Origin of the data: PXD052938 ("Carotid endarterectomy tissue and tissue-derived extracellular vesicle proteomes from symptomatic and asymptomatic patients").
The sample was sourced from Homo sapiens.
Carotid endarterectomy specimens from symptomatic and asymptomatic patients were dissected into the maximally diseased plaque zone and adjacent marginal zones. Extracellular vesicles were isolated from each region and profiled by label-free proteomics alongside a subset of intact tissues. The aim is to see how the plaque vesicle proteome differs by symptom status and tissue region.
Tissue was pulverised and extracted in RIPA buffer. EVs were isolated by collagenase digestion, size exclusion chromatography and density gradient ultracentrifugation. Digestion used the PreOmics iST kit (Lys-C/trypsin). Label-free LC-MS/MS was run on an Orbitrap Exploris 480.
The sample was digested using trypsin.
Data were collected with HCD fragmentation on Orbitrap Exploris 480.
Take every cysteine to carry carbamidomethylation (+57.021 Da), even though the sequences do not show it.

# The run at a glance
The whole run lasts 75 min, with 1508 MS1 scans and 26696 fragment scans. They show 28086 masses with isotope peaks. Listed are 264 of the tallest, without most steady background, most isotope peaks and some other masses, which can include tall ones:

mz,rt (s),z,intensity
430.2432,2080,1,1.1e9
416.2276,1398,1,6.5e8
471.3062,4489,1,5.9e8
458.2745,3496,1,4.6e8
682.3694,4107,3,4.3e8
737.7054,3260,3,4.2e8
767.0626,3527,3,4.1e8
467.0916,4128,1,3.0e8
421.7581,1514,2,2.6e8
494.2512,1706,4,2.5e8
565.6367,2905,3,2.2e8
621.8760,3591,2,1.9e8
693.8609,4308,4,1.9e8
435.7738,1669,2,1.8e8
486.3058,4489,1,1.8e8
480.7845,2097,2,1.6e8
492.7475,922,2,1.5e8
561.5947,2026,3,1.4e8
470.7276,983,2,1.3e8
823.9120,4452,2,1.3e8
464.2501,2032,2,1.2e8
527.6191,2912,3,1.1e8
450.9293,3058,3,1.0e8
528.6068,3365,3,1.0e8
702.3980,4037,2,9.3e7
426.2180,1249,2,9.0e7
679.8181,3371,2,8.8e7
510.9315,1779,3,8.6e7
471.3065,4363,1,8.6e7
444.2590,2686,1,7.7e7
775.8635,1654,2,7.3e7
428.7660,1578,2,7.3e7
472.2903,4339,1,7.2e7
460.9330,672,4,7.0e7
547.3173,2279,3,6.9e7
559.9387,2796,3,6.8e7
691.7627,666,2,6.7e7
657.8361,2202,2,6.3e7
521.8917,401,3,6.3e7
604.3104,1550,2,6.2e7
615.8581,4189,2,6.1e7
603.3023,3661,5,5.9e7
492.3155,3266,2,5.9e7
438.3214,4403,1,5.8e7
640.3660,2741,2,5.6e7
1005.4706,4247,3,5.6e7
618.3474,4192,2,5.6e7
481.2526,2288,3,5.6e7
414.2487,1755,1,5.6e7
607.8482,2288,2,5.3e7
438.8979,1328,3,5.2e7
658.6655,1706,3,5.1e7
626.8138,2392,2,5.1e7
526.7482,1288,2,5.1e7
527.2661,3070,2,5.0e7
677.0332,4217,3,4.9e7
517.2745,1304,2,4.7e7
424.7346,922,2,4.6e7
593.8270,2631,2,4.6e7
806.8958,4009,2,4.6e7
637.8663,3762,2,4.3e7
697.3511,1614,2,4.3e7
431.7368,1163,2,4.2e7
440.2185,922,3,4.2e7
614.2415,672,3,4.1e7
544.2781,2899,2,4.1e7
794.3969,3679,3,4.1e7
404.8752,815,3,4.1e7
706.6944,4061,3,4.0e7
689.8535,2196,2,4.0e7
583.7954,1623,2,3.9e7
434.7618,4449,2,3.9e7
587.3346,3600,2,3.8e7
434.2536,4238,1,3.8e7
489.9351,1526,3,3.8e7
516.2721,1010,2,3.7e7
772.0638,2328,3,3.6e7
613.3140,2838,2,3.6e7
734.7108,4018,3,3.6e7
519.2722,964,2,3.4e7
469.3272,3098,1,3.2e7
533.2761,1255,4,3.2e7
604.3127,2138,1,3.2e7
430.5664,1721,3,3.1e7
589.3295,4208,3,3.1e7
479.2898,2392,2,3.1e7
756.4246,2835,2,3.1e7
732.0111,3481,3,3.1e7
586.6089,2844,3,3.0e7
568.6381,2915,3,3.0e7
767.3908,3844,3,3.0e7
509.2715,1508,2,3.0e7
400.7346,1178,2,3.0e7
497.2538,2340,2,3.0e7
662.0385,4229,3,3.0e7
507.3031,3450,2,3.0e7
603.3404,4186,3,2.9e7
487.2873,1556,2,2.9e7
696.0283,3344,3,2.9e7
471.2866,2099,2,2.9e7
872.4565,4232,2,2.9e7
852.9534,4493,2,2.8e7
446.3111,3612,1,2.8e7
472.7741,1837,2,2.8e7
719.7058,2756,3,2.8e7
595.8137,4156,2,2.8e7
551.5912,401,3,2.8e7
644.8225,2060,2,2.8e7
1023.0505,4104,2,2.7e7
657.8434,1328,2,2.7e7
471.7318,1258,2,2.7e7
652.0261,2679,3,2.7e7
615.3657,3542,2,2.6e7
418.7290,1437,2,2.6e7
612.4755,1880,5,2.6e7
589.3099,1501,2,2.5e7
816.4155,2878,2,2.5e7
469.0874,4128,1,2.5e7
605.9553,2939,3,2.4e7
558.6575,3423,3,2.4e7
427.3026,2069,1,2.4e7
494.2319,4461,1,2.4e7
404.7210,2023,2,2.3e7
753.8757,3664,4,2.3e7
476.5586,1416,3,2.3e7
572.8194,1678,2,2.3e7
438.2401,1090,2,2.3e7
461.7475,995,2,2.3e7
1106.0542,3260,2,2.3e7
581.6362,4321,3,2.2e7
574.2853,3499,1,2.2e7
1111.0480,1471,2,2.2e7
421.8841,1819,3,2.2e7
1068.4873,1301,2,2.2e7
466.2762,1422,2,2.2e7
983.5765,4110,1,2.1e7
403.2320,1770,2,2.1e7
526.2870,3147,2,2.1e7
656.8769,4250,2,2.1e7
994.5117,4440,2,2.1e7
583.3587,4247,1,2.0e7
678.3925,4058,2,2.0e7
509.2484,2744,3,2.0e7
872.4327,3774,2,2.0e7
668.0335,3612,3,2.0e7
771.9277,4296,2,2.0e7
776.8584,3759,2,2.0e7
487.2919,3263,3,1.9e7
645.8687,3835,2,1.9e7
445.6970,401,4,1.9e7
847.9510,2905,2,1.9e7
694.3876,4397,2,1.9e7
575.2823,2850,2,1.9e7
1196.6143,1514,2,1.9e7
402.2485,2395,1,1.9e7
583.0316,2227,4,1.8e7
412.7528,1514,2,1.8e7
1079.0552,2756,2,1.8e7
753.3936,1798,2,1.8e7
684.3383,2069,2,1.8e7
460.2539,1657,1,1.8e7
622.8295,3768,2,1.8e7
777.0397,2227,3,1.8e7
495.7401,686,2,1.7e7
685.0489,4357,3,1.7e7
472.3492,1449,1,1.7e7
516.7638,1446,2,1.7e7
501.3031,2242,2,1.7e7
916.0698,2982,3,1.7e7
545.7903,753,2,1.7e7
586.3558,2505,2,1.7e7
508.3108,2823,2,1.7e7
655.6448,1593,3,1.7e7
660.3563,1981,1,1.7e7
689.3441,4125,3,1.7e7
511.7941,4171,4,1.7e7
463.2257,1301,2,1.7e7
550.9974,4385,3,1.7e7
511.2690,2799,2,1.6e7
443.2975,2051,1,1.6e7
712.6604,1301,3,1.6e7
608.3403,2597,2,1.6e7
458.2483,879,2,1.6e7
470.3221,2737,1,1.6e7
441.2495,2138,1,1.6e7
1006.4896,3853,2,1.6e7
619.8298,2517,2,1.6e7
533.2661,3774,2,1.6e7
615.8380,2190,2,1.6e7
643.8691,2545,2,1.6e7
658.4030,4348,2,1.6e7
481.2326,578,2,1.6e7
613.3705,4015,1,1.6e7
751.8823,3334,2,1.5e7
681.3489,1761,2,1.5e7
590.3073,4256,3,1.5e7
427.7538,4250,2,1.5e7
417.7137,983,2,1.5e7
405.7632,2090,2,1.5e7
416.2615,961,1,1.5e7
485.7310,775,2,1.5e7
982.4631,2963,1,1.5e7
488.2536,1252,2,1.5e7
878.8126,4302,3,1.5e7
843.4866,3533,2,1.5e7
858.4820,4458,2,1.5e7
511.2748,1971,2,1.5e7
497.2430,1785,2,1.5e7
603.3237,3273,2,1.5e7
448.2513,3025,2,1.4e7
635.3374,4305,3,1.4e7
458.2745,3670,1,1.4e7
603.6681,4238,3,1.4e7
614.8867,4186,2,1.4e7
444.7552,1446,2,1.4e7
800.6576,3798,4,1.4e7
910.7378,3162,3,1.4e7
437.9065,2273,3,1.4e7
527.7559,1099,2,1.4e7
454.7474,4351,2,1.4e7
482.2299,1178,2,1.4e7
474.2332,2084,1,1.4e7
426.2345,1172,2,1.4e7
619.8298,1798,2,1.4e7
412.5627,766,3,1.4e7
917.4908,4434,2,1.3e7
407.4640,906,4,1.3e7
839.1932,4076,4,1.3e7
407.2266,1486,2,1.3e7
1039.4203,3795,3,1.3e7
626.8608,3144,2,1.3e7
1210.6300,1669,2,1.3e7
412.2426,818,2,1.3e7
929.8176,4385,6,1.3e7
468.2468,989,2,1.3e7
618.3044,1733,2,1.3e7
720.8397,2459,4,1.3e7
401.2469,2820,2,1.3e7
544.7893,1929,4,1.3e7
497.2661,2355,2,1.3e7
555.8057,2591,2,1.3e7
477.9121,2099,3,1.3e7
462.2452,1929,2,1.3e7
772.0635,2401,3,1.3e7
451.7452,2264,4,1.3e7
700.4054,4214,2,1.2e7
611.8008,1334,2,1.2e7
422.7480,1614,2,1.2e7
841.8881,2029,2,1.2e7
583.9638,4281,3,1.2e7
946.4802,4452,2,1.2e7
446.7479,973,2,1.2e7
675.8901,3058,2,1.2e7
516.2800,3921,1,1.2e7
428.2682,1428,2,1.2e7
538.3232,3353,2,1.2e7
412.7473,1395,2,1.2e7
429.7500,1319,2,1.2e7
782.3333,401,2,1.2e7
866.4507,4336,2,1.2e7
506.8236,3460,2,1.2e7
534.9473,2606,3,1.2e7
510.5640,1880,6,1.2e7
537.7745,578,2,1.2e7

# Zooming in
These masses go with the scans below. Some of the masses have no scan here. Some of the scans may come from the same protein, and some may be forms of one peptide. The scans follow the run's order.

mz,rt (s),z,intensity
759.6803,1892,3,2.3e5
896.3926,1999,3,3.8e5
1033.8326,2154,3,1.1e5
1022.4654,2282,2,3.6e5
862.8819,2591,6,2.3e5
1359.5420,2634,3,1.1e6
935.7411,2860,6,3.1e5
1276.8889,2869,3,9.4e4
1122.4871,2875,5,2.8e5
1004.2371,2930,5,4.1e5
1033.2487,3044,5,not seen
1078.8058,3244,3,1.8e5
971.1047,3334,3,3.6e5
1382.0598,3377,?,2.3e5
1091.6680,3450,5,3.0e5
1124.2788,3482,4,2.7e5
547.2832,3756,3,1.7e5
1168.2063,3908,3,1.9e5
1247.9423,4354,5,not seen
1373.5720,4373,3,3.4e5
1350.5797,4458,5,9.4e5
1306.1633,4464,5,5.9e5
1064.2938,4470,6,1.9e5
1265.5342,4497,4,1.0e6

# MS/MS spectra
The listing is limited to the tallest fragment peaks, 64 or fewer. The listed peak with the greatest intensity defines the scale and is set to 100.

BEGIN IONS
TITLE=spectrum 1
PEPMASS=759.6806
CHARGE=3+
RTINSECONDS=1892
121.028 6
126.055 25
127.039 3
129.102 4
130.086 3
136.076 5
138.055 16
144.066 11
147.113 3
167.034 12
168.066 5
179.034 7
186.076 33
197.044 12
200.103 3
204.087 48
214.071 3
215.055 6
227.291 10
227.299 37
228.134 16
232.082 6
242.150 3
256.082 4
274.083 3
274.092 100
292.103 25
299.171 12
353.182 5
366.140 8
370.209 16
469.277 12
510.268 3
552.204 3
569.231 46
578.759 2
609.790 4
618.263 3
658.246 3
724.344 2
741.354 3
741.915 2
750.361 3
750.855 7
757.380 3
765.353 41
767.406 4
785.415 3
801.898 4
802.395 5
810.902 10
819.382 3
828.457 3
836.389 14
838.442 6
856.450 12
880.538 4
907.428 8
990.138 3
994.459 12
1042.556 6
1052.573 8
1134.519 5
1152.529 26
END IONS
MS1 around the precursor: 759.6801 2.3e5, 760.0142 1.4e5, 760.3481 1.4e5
Potential peptides:
  VQAAVGTSAAPVPSDNH with O-linked sugar of composition HexNAc1Hex1NeuAc1 (+656.228 Da) (unlocalised) | 90%
From: Apolipoprotein E (APOE, P02649)
Identified fragments:
* 569.23 = y5
* 765.35 = y7
* 836.39 = y8
* 907.43 = y9
* 994.46 = y10
* 1152.53 = y12
* 228.13 = b2
* 299.17 = b3
* 370.21 = b4
* 469.28 = b5
* 785.42 = b9
* 856.45 = b10
* 1052.57 = b12
* 552.20 = y5-NH3
* 1134.52 = y12-H2O
* 353.18 = b4-NH3
* 767.41 = b9-H2O
* 838.44 = b10-H2O
* 828.46 = a10
* 138.06 = oxonium HexNAc fragment
* 144.07 = oxonium HexNAc fragment
* 168.07 = oxonium HexNAc-2H2O
* 186.08 = oxonium HexNAc-H2O
* 204.09 = oxonium HexNAc
* 274.09 = oxonium NeuAc-H2O
* 292.10 = oxonium NeuAc
* 366.14 = oxonium HexHexNAc
* 810.90 = Y0(2+)
* 200.10 = int QA
* 242.15 = int AAV

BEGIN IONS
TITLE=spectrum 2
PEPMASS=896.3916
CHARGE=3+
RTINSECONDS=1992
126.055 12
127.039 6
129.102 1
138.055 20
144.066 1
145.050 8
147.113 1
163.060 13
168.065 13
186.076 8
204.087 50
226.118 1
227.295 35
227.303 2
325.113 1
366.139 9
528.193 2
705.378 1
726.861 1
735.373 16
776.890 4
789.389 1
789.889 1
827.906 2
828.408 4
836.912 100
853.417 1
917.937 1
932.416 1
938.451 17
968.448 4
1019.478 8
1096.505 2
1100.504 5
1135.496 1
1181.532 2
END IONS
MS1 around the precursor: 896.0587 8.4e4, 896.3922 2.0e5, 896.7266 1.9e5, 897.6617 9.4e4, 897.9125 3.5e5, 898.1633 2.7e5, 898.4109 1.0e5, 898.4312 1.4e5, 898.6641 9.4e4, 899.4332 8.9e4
Potential peptides:
  GRDIYTFDGALN[+1216.4229]K as its M+1 isotope | 90%
From: Leukocyte surface antigen CD47 (CD47, Q08722)
Identified fragments:
* 147.11 = y1
* 853.42 = b7
* 968.45 = b8
* 1096.51 = b10
* 129.10 = y1-H2O
* 138.06 = oxonium HexNAc fragment
* 144.07 = oxonium HexNAc fragment
* 168.07 = oxonium HexNAc-2H2O
* 186.08 = oxonium HexNAc-H2O
* 204.09 = oxonium HexNAc
* 366.14 = oxonium HexHexNAc
* 528.19 = oxonium Hex2HexNAc
* 735.37 = Y0(2+)
* 836.91 = Y1(2+)
* 938.45 = Y2(2+)
* 1019.48 = Y3(2+)
* 1100.50 = Y4(2+)
* 1181.53 = Y5(2+)

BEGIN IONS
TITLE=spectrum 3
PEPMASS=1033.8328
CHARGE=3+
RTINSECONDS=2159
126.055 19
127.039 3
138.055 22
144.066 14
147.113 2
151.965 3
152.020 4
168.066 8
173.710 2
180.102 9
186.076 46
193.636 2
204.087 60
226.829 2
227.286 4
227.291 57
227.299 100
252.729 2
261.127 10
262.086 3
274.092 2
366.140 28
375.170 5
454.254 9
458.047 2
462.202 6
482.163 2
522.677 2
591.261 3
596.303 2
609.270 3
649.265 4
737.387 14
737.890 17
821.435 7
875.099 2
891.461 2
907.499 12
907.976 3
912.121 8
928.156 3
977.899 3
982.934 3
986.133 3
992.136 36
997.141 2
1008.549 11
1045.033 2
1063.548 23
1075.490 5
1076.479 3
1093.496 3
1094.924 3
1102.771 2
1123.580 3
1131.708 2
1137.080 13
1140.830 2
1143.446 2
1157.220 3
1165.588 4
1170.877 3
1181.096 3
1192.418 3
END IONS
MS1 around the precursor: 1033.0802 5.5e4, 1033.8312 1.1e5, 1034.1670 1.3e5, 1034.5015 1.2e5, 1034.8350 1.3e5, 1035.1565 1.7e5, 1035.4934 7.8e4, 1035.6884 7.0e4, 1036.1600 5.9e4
Potential peptides: no peptide assigned

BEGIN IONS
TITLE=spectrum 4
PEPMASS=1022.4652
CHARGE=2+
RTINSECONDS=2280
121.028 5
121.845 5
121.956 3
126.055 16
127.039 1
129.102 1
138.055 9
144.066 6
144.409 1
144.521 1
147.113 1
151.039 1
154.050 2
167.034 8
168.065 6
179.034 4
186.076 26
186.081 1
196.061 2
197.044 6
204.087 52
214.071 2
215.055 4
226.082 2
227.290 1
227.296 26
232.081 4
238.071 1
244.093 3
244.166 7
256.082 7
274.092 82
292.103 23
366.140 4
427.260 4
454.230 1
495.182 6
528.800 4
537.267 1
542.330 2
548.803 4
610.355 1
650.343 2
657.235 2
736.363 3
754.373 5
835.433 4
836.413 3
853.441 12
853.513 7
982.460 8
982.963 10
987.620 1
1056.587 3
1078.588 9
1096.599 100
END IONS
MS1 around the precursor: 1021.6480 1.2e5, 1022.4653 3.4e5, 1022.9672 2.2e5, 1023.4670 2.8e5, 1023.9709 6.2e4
Potential peptides:
  ENPLT[+947.3230]QAVPK | 90%
From: Complement component C7 (C7, P10643)
Identified fragments:
* 147.11 = y1
* 244.17 = y2
* 542.33 = y5
* 853.51 = y8
* 427.26 = y8(2+)
* 244.09 = b2
* 454.23 = b4
* 754.37 = b7
* 853.44 = b8
* 129.10 = y1-H2O
* 226.08 = b2-H2O
* 537.27 = b5-H2O
* 736.36 = b7-H2O
* 835.43 = b8-H2O
* 836.41 = b8-NH3
* 138.06 = oxonium HexNAc fragment
* 144.07 = oxonium HexNAc fragment
* 168.07 = oxonium HexNAc-2H2O
* 186.08 = oxonium HexNAc-H2O
* 204.09 = oxonium HexNAc
* 274.09 = oxonium NeuAc-H2O
* 292.10 = oxonium NeuAc
* 366.14 = oxonium HexHexNAc
* 548.80 = Y0(2+)
* 650.34 = Y1(2+)
* 657.24 = oxonium HexHexNAcNeuAc
* 1096.60 = Y0
* 610.36 = int PLTQAV

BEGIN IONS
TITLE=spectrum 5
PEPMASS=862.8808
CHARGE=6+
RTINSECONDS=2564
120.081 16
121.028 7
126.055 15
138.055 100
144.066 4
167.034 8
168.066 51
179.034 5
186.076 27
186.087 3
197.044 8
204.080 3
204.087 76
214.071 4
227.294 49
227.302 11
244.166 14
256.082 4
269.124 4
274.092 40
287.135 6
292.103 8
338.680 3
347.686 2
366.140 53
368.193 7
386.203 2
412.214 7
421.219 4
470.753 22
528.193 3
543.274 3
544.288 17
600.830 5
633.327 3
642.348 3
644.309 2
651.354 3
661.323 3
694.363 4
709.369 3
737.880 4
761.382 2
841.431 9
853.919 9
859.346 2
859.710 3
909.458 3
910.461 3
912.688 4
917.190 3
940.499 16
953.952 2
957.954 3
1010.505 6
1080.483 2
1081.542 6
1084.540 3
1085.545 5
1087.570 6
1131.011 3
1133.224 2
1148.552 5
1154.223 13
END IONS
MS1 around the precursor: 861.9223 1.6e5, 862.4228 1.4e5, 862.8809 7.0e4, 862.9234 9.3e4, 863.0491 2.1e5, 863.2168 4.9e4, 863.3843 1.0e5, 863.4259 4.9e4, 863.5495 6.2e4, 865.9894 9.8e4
Potential peptides: no confident match

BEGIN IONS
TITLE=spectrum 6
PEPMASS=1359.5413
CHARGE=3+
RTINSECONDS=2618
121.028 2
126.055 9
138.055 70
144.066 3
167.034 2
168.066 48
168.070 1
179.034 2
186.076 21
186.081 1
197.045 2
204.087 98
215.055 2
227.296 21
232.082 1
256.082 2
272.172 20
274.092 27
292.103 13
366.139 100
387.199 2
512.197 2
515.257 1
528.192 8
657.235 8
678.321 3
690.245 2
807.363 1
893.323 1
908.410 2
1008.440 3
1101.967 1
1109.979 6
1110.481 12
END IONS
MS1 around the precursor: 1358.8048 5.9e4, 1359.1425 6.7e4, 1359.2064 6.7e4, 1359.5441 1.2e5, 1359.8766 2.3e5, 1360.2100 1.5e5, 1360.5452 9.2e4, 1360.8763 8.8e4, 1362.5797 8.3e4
Potential peptides: unidentified

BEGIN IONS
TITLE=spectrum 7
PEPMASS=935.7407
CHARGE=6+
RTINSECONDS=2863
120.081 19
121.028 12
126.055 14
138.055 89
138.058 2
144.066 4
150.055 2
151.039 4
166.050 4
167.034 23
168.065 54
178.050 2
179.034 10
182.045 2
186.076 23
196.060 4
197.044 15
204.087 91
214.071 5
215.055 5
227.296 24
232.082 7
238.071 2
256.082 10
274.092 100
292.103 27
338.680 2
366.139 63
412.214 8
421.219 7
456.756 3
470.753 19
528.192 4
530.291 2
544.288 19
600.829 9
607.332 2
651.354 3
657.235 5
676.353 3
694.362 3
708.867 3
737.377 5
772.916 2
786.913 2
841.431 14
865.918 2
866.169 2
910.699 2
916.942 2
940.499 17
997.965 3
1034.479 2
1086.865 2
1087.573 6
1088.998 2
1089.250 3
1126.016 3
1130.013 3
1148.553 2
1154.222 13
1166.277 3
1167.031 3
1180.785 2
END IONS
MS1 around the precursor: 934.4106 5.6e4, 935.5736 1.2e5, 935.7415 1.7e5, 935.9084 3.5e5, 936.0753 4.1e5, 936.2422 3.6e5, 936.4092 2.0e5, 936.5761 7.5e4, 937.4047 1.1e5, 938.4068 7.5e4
Potential peptides: no confident match

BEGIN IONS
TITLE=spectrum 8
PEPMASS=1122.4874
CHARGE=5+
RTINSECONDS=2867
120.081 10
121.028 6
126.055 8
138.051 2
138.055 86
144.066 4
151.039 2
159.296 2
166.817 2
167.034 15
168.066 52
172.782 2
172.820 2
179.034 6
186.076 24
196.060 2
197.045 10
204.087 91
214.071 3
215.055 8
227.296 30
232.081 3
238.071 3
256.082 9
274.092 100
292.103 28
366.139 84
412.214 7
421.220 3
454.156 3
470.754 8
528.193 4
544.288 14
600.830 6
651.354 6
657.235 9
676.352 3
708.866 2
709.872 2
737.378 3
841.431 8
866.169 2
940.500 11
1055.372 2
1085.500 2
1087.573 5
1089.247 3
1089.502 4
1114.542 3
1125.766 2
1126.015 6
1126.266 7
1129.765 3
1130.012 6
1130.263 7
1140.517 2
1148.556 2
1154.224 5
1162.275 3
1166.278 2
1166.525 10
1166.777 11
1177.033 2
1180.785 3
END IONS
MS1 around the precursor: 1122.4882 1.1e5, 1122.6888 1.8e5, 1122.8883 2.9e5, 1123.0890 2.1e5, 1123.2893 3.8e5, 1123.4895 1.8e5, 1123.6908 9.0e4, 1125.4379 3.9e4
Potential peptides: not identified

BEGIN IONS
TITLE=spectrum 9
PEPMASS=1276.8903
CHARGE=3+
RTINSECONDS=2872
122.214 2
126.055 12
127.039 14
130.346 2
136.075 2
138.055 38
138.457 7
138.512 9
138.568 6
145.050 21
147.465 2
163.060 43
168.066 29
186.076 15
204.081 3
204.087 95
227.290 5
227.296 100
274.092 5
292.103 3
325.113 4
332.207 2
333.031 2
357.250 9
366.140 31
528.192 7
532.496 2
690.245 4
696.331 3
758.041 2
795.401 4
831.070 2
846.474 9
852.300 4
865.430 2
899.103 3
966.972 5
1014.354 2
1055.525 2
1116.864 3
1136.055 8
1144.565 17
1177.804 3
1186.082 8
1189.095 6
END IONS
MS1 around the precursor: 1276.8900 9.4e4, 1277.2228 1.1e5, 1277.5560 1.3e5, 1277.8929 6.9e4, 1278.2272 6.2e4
Potential peptides:
  DSSGVIHVM[+15.9949]LNGSEPTGAYPIK carrying about 1541 Da of N-glycan of unsettled composition | 90%
From: ADP-ribosyl cyclase/cyclic ADP-ribose hydrolase 2 (BST1, Q10588)
Identified fragments:
* 357.25 = y3
* 846.47 = y8
* 865.43 = y16(2+)
* 696.33 = b7
* 795.40 = b8
* 1055.53 = b10
* 138.06 = oxonium HexNAc fragment
* 168.07 = oxonium HexNAc-2H2O
* 186.08 = oxonium HexNAc-H2O
* 204.09 = oxonium HexNAc
* 366.14 = oxonium HexHexNAc
* 528.19 = oxonium Hex2HexNAc
* 831.07 = Y1(3+)
* 1144.57 = Y0(2+)
* 136.08 = Imm-Y

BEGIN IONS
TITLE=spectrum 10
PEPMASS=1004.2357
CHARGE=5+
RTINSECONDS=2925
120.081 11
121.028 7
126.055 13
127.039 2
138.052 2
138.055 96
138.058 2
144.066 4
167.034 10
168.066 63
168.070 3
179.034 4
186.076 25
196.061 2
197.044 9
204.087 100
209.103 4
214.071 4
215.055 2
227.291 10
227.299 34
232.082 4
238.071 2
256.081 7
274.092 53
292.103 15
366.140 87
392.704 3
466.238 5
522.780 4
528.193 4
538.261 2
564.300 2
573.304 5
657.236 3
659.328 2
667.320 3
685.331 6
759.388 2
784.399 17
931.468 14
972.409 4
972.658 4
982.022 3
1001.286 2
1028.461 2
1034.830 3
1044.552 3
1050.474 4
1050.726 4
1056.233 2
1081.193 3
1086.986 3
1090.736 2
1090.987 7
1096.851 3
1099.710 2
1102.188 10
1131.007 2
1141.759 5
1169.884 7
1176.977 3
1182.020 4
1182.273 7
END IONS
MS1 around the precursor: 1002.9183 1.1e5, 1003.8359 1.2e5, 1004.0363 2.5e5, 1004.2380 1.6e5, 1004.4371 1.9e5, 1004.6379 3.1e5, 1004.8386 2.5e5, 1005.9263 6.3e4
Potential peptides:
  HAELSFVFLTDGVTGN[+1913.6770]DSLHESAHSM[+15.9949]RK as its M+2 isotope | 90%
From: Collagen alpha-2(VI) chain (COL6A2, P12110)
Identified fragments:
* 209.10 = b2
* 538.26 = b5
* 685.33 = b6
* 784.40 = b7
* 392.70 = b7(2+)
* 931.47 = b8
* 466.24 = b8(2+)
* 1044.55 = b9
* 522.78 = b9(2+)
* 573.30 = b10(2+)
* 659.33 = b12(2+)
* 759.39 = b14(2+)
* 667.32 = b6-H2O
* 564.30 = b10-H2O(2+)
* 138.06 = oxonium HexNAc fragment
* 144.07 = oxonium HexNAc fragment
* 168.07 = oxonium HexNAc-2H2O
* 186.08 = oxonium HexNAc-H2O
* 204.09 = oxonium HexNAc
* 274.09 = oxonium NeuAc-H2O
* 292.10 = oxonium NeuAc
* 366.14 = oxonium HexHexNAc
* 528.19 = oxonium Hex2HexNAc
* 657.24 = oxonium HexHexNAcNeuAc
* 1102.19 = Y1(3+)
* 1169.88 = Y2(3+)
* 120.08 = Imm-F

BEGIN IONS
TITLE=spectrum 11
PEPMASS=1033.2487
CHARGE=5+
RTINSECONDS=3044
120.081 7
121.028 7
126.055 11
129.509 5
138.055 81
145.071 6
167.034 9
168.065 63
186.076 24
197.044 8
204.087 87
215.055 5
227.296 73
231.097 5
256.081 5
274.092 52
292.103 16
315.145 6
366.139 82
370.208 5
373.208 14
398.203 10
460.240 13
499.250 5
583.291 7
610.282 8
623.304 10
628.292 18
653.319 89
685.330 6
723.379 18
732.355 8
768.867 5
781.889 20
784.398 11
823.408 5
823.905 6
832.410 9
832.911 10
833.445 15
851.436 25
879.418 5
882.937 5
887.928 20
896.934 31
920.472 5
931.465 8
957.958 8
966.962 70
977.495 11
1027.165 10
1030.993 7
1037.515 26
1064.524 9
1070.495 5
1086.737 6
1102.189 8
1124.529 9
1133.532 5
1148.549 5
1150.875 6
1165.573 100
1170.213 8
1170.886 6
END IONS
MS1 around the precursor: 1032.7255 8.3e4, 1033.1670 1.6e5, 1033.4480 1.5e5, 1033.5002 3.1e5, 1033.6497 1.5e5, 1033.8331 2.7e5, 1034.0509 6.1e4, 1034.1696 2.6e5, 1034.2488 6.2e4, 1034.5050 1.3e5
Potential peptides: unidentified

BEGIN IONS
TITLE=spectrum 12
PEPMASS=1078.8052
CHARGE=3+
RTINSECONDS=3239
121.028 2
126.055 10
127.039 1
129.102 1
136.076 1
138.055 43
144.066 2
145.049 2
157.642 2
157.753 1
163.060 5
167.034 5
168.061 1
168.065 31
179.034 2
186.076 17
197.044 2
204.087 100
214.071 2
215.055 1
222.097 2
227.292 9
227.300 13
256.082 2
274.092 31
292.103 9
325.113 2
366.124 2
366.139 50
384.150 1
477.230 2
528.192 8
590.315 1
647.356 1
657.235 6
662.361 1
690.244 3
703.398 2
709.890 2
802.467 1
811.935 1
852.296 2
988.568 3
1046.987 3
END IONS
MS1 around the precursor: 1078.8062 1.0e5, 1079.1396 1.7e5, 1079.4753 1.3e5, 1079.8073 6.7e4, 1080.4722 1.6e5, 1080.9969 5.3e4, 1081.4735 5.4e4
Potential peptides: no confident match

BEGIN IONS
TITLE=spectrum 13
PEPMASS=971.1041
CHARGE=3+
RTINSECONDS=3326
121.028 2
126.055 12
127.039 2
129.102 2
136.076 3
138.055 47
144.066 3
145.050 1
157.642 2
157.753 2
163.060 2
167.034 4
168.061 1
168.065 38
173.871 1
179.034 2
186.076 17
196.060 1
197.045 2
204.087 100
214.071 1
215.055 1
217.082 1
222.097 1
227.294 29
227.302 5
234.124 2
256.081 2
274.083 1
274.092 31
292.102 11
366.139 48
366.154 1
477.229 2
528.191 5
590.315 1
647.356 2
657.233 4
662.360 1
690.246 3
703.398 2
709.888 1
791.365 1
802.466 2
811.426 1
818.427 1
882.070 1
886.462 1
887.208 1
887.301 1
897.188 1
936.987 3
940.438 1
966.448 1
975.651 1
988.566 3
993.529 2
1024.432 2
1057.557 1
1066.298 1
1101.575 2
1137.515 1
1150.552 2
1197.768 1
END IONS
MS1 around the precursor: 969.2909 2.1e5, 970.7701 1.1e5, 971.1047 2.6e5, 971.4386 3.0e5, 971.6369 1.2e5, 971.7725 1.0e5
Potential peptides:
  NLSVVILGASDK carrying about 1696 Da of N-glycan of unsettled composition | 90%
From: Cadherin-13 (CDH13, P55290)
Identified fragments:
* 477.23 = y5
* 590.32 = y6
* 703.40 = y7
* 802.47 = y8
* 988.57 = y10
* 129.10 = y1-H2O
* 138.06 = oxonium HexNAc fragment
* 144.07 = oxonium HexNAc fragment
* 168.07 = oxonium HexNAc-2H2O
* 186.08 = oxonium HexNAc-H2O
* 204.09 = oxonium HexNAc
* 366.14 = oxonium HexHexNAc
* 528.19 = oxonium Hex2HexNAc
* 709.89 = Y1(2+)
* 811.43 = Y2(2+)

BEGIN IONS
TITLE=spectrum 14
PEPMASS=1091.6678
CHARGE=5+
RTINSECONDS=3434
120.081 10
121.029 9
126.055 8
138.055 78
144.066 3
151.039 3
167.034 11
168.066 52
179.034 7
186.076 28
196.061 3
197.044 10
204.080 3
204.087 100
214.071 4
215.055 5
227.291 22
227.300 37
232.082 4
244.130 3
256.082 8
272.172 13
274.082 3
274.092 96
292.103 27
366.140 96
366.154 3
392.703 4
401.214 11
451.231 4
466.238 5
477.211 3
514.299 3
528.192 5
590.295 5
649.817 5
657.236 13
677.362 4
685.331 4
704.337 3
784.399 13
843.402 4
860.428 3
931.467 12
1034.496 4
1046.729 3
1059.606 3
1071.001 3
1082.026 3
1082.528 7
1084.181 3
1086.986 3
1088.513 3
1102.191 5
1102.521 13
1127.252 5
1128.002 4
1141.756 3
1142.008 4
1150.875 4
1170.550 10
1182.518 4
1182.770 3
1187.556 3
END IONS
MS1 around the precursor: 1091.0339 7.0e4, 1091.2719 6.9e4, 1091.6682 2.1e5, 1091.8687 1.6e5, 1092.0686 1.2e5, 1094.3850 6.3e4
Potential peptides:
  HAELSFVFLTDGVTGN[+2350.8304]DSLHESAHSM[+15.9949]RK as its M+2 isotope | 90%
From: Collagen alpha-2(VI) chain (COL6A2, P12110)
Identified fragments:
* 649.82 = y11(2+)
* 451.23 = b4
* 685.33 = b6
* 784.40 = b7
* 392.70 = b7(2+)
* 931.47 = b8
* 466.24 = b8(2+)
* 1170.55 = b22-NH3(2+)
* 138.06 = oxonium HexNAc fragment
* 144.07 = oxonium HexNAc fragment
* 168.07 = oxonium HexNAc-2H2O
* 186.08 = oxonium HexNAc-H2O
* 204.09 = oxonium HexNAc
* 274.09 = oxonium NeuAc-H2O
* 292.10 = oxonium NeuAc
* 366.14 = oxonium HexHexNAc
* 528.19 = oxonium Hex2HexNAc
* 657.24 = oxonium HexHexNAcNeuAc
* 1034.50 = Y0(3+)
* 1102.19 = Y1(3+)
* 1150.88 = Y1+Fuc(3+)
* 120.08 = Imm-F
* 1102.52 = Y1(3+) M+1

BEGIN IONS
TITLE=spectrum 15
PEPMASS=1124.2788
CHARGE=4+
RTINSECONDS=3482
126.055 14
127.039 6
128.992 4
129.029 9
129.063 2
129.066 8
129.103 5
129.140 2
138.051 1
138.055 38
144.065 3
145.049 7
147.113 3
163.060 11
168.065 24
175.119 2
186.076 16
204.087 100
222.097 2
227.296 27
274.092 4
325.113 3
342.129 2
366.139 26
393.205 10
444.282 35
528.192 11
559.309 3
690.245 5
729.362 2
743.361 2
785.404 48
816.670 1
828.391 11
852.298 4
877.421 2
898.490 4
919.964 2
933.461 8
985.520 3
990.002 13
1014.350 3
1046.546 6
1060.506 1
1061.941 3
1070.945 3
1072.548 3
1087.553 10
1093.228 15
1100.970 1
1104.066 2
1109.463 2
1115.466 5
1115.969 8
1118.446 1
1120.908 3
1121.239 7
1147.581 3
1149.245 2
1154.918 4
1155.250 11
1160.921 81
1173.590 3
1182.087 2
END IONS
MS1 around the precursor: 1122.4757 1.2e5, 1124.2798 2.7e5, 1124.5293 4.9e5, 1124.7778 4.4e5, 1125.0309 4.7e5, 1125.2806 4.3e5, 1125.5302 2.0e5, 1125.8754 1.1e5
Potential peptides:
  IEFDERGNVISSHGNPILLN[+1216.4229]SSIPEDPSIK | 90%
From: 5'-nucleotidase (NT5E, P21589)
Identified fragments:
* 147.11 = y1
* 444.28 = y4
* 559.31 = y5
* 785.40 = y7
* 393.21 = y7(2+)
* 898.49 = y8
* 985.52 = y9
* 1072.55 = y10
* 1060.51 = b9
* 1173.59 = b10
* 828.39 = b15(2+)
* 933.46 = b17(2+)
* 990.00 = b18(2+)
* 1046.55 = b19(2+)
* 129.10 = y1-H2O
* 1182.09 = b22-NH3(2+)
* 138.06 = oxonium HexNAc fragment
* 144.07 = oxonium HexNAc fragment
* 168.07 = oxonium HexNAc-2H2O
* 186.08 = oxonium HexNAc-H2O
* 204.09 = oxonium HexNAc
* 366.14 = oxonium HexHexNAc
* 528.19 = oxonium Hex2HexNAc
* 1093.23 = Y0(3+)
* 1160.92 = Y1(3+)
* 342.13 = int PED

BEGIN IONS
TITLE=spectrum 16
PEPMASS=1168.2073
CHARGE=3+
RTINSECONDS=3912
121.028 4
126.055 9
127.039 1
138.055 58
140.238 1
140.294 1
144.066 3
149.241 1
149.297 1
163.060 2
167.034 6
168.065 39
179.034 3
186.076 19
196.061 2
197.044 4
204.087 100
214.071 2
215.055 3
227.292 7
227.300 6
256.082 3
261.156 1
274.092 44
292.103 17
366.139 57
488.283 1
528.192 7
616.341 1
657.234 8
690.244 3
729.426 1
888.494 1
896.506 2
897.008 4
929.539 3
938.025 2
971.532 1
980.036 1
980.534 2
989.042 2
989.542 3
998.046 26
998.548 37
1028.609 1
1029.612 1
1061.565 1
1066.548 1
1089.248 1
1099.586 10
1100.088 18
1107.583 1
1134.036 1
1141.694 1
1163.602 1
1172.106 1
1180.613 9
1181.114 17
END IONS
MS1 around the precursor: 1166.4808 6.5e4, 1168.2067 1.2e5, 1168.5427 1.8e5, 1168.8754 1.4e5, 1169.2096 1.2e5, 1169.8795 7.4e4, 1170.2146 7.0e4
Potential peptides:
  IN[+1710.5977]NTHALVSLLQNLNK | 90%
From: Cadherin-13 (CDH13, P55290)
Identified fragments:
* 261.16 = y2
* 488.28 = y4
* 616.34 = y5
* 729.43 = y6
* 929.54 = y8
* 1028.61 = y9
* 1141.69 = y10
* 138.06 = oxonium HexNAc fragment
* 144.07 = oxonium HexNAc fragment
* 168.07 = oxonium HexNAc-2H2O
* 186.08 = oxonium HexNAc-H2O
* 204.09 = oxonium HexNAc
* 274.09 = oxonium NeuAc-H2O
* 292.10 = oxonium NeuAc
* 366.14 = oxonium HexHexNAc
* 528.19 = oxonium Hex2HexNAc
* 657.23 = oxonium HexHexNAcNeuAc
* 896.51 = Y0(2+)
* 998.05 = Y1(2+)
* 1099.59 = Y2(2+)
* 1180.61 = Y3(2+)
* 897.01 = Y0(2+) M+1
* 998.55 = Y1(2+) M+1
* 1029.61 = y9 M+1
* 1100.09 = Y2(2+) M+1
* 1181.11 = Y3(2+) M+1

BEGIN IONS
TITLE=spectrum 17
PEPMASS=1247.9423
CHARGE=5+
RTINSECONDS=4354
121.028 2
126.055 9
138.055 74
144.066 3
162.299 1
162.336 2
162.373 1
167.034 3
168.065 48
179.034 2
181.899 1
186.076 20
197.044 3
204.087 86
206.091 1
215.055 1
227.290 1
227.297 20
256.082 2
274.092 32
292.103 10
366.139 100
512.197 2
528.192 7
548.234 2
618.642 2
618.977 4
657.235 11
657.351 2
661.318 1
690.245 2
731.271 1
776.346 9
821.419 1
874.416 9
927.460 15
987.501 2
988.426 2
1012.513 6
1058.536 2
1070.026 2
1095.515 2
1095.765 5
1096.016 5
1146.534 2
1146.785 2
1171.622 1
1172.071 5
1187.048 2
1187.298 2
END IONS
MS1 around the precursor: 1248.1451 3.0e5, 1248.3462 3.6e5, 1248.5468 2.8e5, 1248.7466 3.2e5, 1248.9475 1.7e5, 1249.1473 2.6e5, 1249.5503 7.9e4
Potential peptides: no reliable match

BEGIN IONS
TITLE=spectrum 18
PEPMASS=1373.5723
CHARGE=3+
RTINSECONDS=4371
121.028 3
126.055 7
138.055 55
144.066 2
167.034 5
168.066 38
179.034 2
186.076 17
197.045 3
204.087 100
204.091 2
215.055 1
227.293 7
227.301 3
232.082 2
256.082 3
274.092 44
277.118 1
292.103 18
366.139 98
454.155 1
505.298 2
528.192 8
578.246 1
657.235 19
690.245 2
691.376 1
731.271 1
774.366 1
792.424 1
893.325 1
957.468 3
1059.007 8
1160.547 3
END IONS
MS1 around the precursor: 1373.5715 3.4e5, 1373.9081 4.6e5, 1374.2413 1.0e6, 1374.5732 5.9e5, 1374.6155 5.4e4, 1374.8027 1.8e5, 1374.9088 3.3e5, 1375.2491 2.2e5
Potential peptides:
  FEVDSPVYN[+2204.7724]ATWSASLK | 90%
From: Apolipoprotein B-100 (APOB, P04114)
Identified fragments:
* 505.30 = y5
* 691.38 = y6
* 792.42 = y7
* 277.12 = b2
* 578.25 = b5
* 774.37 = b7
* 138.06 = oxonium HexNAc fragment
* 144.07 = oxonium HexNAc fragment
* 168.07 = oxonium HexNAc-2H2O
* 186.08 = oxonium HexNAc-H2O
* 204.09 = oxonium HexNAc
* 274.09 = oxonium NeuAc-H2O
* 292.10 = oxonium NeuAc
* 366.14 = oxonium HexHexNAc
* 528.19 = oxonium Hex2HexNAc
* 657.24 = oxonium HexHexNAcNeuAc
* 957.47 = Y0(2+)
* 1059.01 = Y1(2+)
* 1160.55 = Y2(2+)

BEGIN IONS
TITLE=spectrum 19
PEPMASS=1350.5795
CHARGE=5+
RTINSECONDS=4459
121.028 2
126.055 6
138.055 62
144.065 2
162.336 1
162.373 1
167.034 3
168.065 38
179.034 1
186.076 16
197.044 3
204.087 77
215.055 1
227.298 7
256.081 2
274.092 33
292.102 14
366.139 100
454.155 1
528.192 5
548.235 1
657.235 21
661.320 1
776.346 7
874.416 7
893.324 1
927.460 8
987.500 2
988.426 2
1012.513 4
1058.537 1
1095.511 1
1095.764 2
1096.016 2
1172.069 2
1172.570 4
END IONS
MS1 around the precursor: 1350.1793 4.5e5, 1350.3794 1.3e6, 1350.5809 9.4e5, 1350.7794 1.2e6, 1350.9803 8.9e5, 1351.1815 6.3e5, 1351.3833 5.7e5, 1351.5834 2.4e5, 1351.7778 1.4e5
Potential peptides: unassigned

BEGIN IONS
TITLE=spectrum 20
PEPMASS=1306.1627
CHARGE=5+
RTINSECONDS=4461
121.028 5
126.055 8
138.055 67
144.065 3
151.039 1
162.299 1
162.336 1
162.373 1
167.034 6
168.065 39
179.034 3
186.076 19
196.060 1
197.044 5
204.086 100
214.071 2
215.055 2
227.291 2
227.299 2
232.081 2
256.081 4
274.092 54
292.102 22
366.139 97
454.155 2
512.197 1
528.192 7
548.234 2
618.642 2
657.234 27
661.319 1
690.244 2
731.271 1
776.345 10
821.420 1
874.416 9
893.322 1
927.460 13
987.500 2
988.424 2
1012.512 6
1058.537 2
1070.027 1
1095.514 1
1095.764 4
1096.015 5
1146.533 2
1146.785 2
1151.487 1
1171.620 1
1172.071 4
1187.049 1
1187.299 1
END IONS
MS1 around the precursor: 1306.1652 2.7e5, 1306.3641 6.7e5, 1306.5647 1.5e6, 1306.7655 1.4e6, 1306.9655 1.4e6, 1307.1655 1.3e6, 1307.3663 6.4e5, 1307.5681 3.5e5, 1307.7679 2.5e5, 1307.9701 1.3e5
Potential peptides: unidentified

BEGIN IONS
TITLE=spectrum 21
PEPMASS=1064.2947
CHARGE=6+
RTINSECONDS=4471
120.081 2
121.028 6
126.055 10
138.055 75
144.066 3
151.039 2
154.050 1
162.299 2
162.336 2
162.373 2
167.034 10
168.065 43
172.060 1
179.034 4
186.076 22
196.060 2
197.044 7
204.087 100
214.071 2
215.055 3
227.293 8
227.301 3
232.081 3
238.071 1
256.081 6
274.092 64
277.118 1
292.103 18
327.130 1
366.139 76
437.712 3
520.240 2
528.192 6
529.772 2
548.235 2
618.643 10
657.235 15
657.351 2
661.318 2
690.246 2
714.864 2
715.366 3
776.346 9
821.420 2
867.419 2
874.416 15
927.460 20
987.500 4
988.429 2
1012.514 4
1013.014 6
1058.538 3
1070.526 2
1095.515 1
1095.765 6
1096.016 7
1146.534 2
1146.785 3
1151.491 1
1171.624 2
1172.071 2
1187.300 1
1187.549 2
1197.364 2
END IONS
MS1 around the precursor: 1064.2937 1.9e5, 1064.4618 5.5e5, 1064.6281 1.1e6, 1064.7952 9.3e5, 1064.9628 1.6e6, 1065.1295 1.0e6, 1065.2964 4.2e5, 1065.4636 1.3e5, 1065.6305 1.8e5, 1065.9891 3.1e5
Potential peptides: unidentified

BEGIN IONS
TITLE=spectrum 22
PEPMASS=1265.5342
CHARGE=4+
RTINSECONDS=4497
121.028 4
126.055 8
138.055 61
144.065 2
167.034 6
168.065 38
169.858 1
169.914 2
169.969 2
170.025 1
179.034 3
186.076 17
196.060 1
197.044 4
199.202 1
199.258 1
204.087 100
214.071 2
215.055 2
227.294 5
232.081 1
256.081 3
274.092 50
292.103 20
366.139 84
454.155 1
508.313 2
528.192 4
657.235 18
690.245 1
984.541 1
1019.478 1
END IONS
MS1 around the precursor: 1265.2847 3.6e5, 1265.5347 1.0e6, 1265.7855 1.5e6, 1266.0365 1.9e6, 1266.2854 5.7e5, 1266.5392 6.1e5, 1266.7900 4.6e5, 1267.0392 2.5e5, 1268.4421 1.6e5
Potential peptides: no confident match

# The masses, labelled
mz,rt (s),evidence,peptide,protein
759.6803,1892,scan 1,VQAAVGTSAAPVPSDNH with O-linked sugar of composition HexNAc1Hex1NeuAc1 (+656.228 Da); the site is not settled,APOE
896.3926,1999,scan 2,GRDIYTFDGALN[+1216.4229]K as its M+1 isotope,CD47
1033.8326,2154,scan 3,not assigned,-
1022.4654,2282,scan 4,ENPLT[+947.3230]QAVPK,C7
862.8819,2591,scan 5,not assigned,-
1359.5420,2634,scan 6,not assigned,-
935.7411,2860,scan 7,not assigned,-
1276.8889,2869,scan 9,DSSGVIHVM[+15.9949]LNGSEPTGAYPIK plus an N-glycan near 1541 Da; its composition is open,BST1
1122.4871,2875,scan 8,not assigned,-
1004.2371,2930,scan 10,HAELSFVFLTDGVTGN[+1913.6770]DSLHESAHSM[+15.9949]RK as its M+2 isotope,COL6A2
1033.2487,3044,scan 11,not assigned,-
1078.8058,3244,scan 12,not assigned,-
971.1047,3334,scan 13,NLSVVILGASDK carrying about 1696 Da of N-glycan of unsettled composition,CDH13
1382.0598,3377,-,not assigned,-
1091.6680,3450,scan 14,HAELSFVFLTDGVTGN[+2350.8304]DSLHESAHSM[+15.9949]RK as its M+2 isotope,COL6A2
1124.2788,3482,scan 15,IEFDERGNVISSHGNPILLN[+1216.4229]SSIPEDPSIK,NT5E
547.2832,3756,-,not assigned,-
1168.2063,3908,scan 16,IN[+1710.5977]NTHALVSLLQNLNK,CDH13
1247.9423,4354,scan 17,not assigned,-
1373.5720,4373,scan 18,FEVDSPVYN[+2204.7724]ATWSASLK,APOB
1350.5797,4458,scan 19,not assigned,-
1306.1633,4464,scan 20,not assigned,-
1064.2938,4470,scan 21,not assigned,-
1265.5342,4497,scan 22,not assigned,-

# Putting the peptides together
- Scans 13 and 16: 2 peptides of Cadherin-13 (CDH13, P55290). These scans cover residues 598-609 and 637-652 of its 713 residues.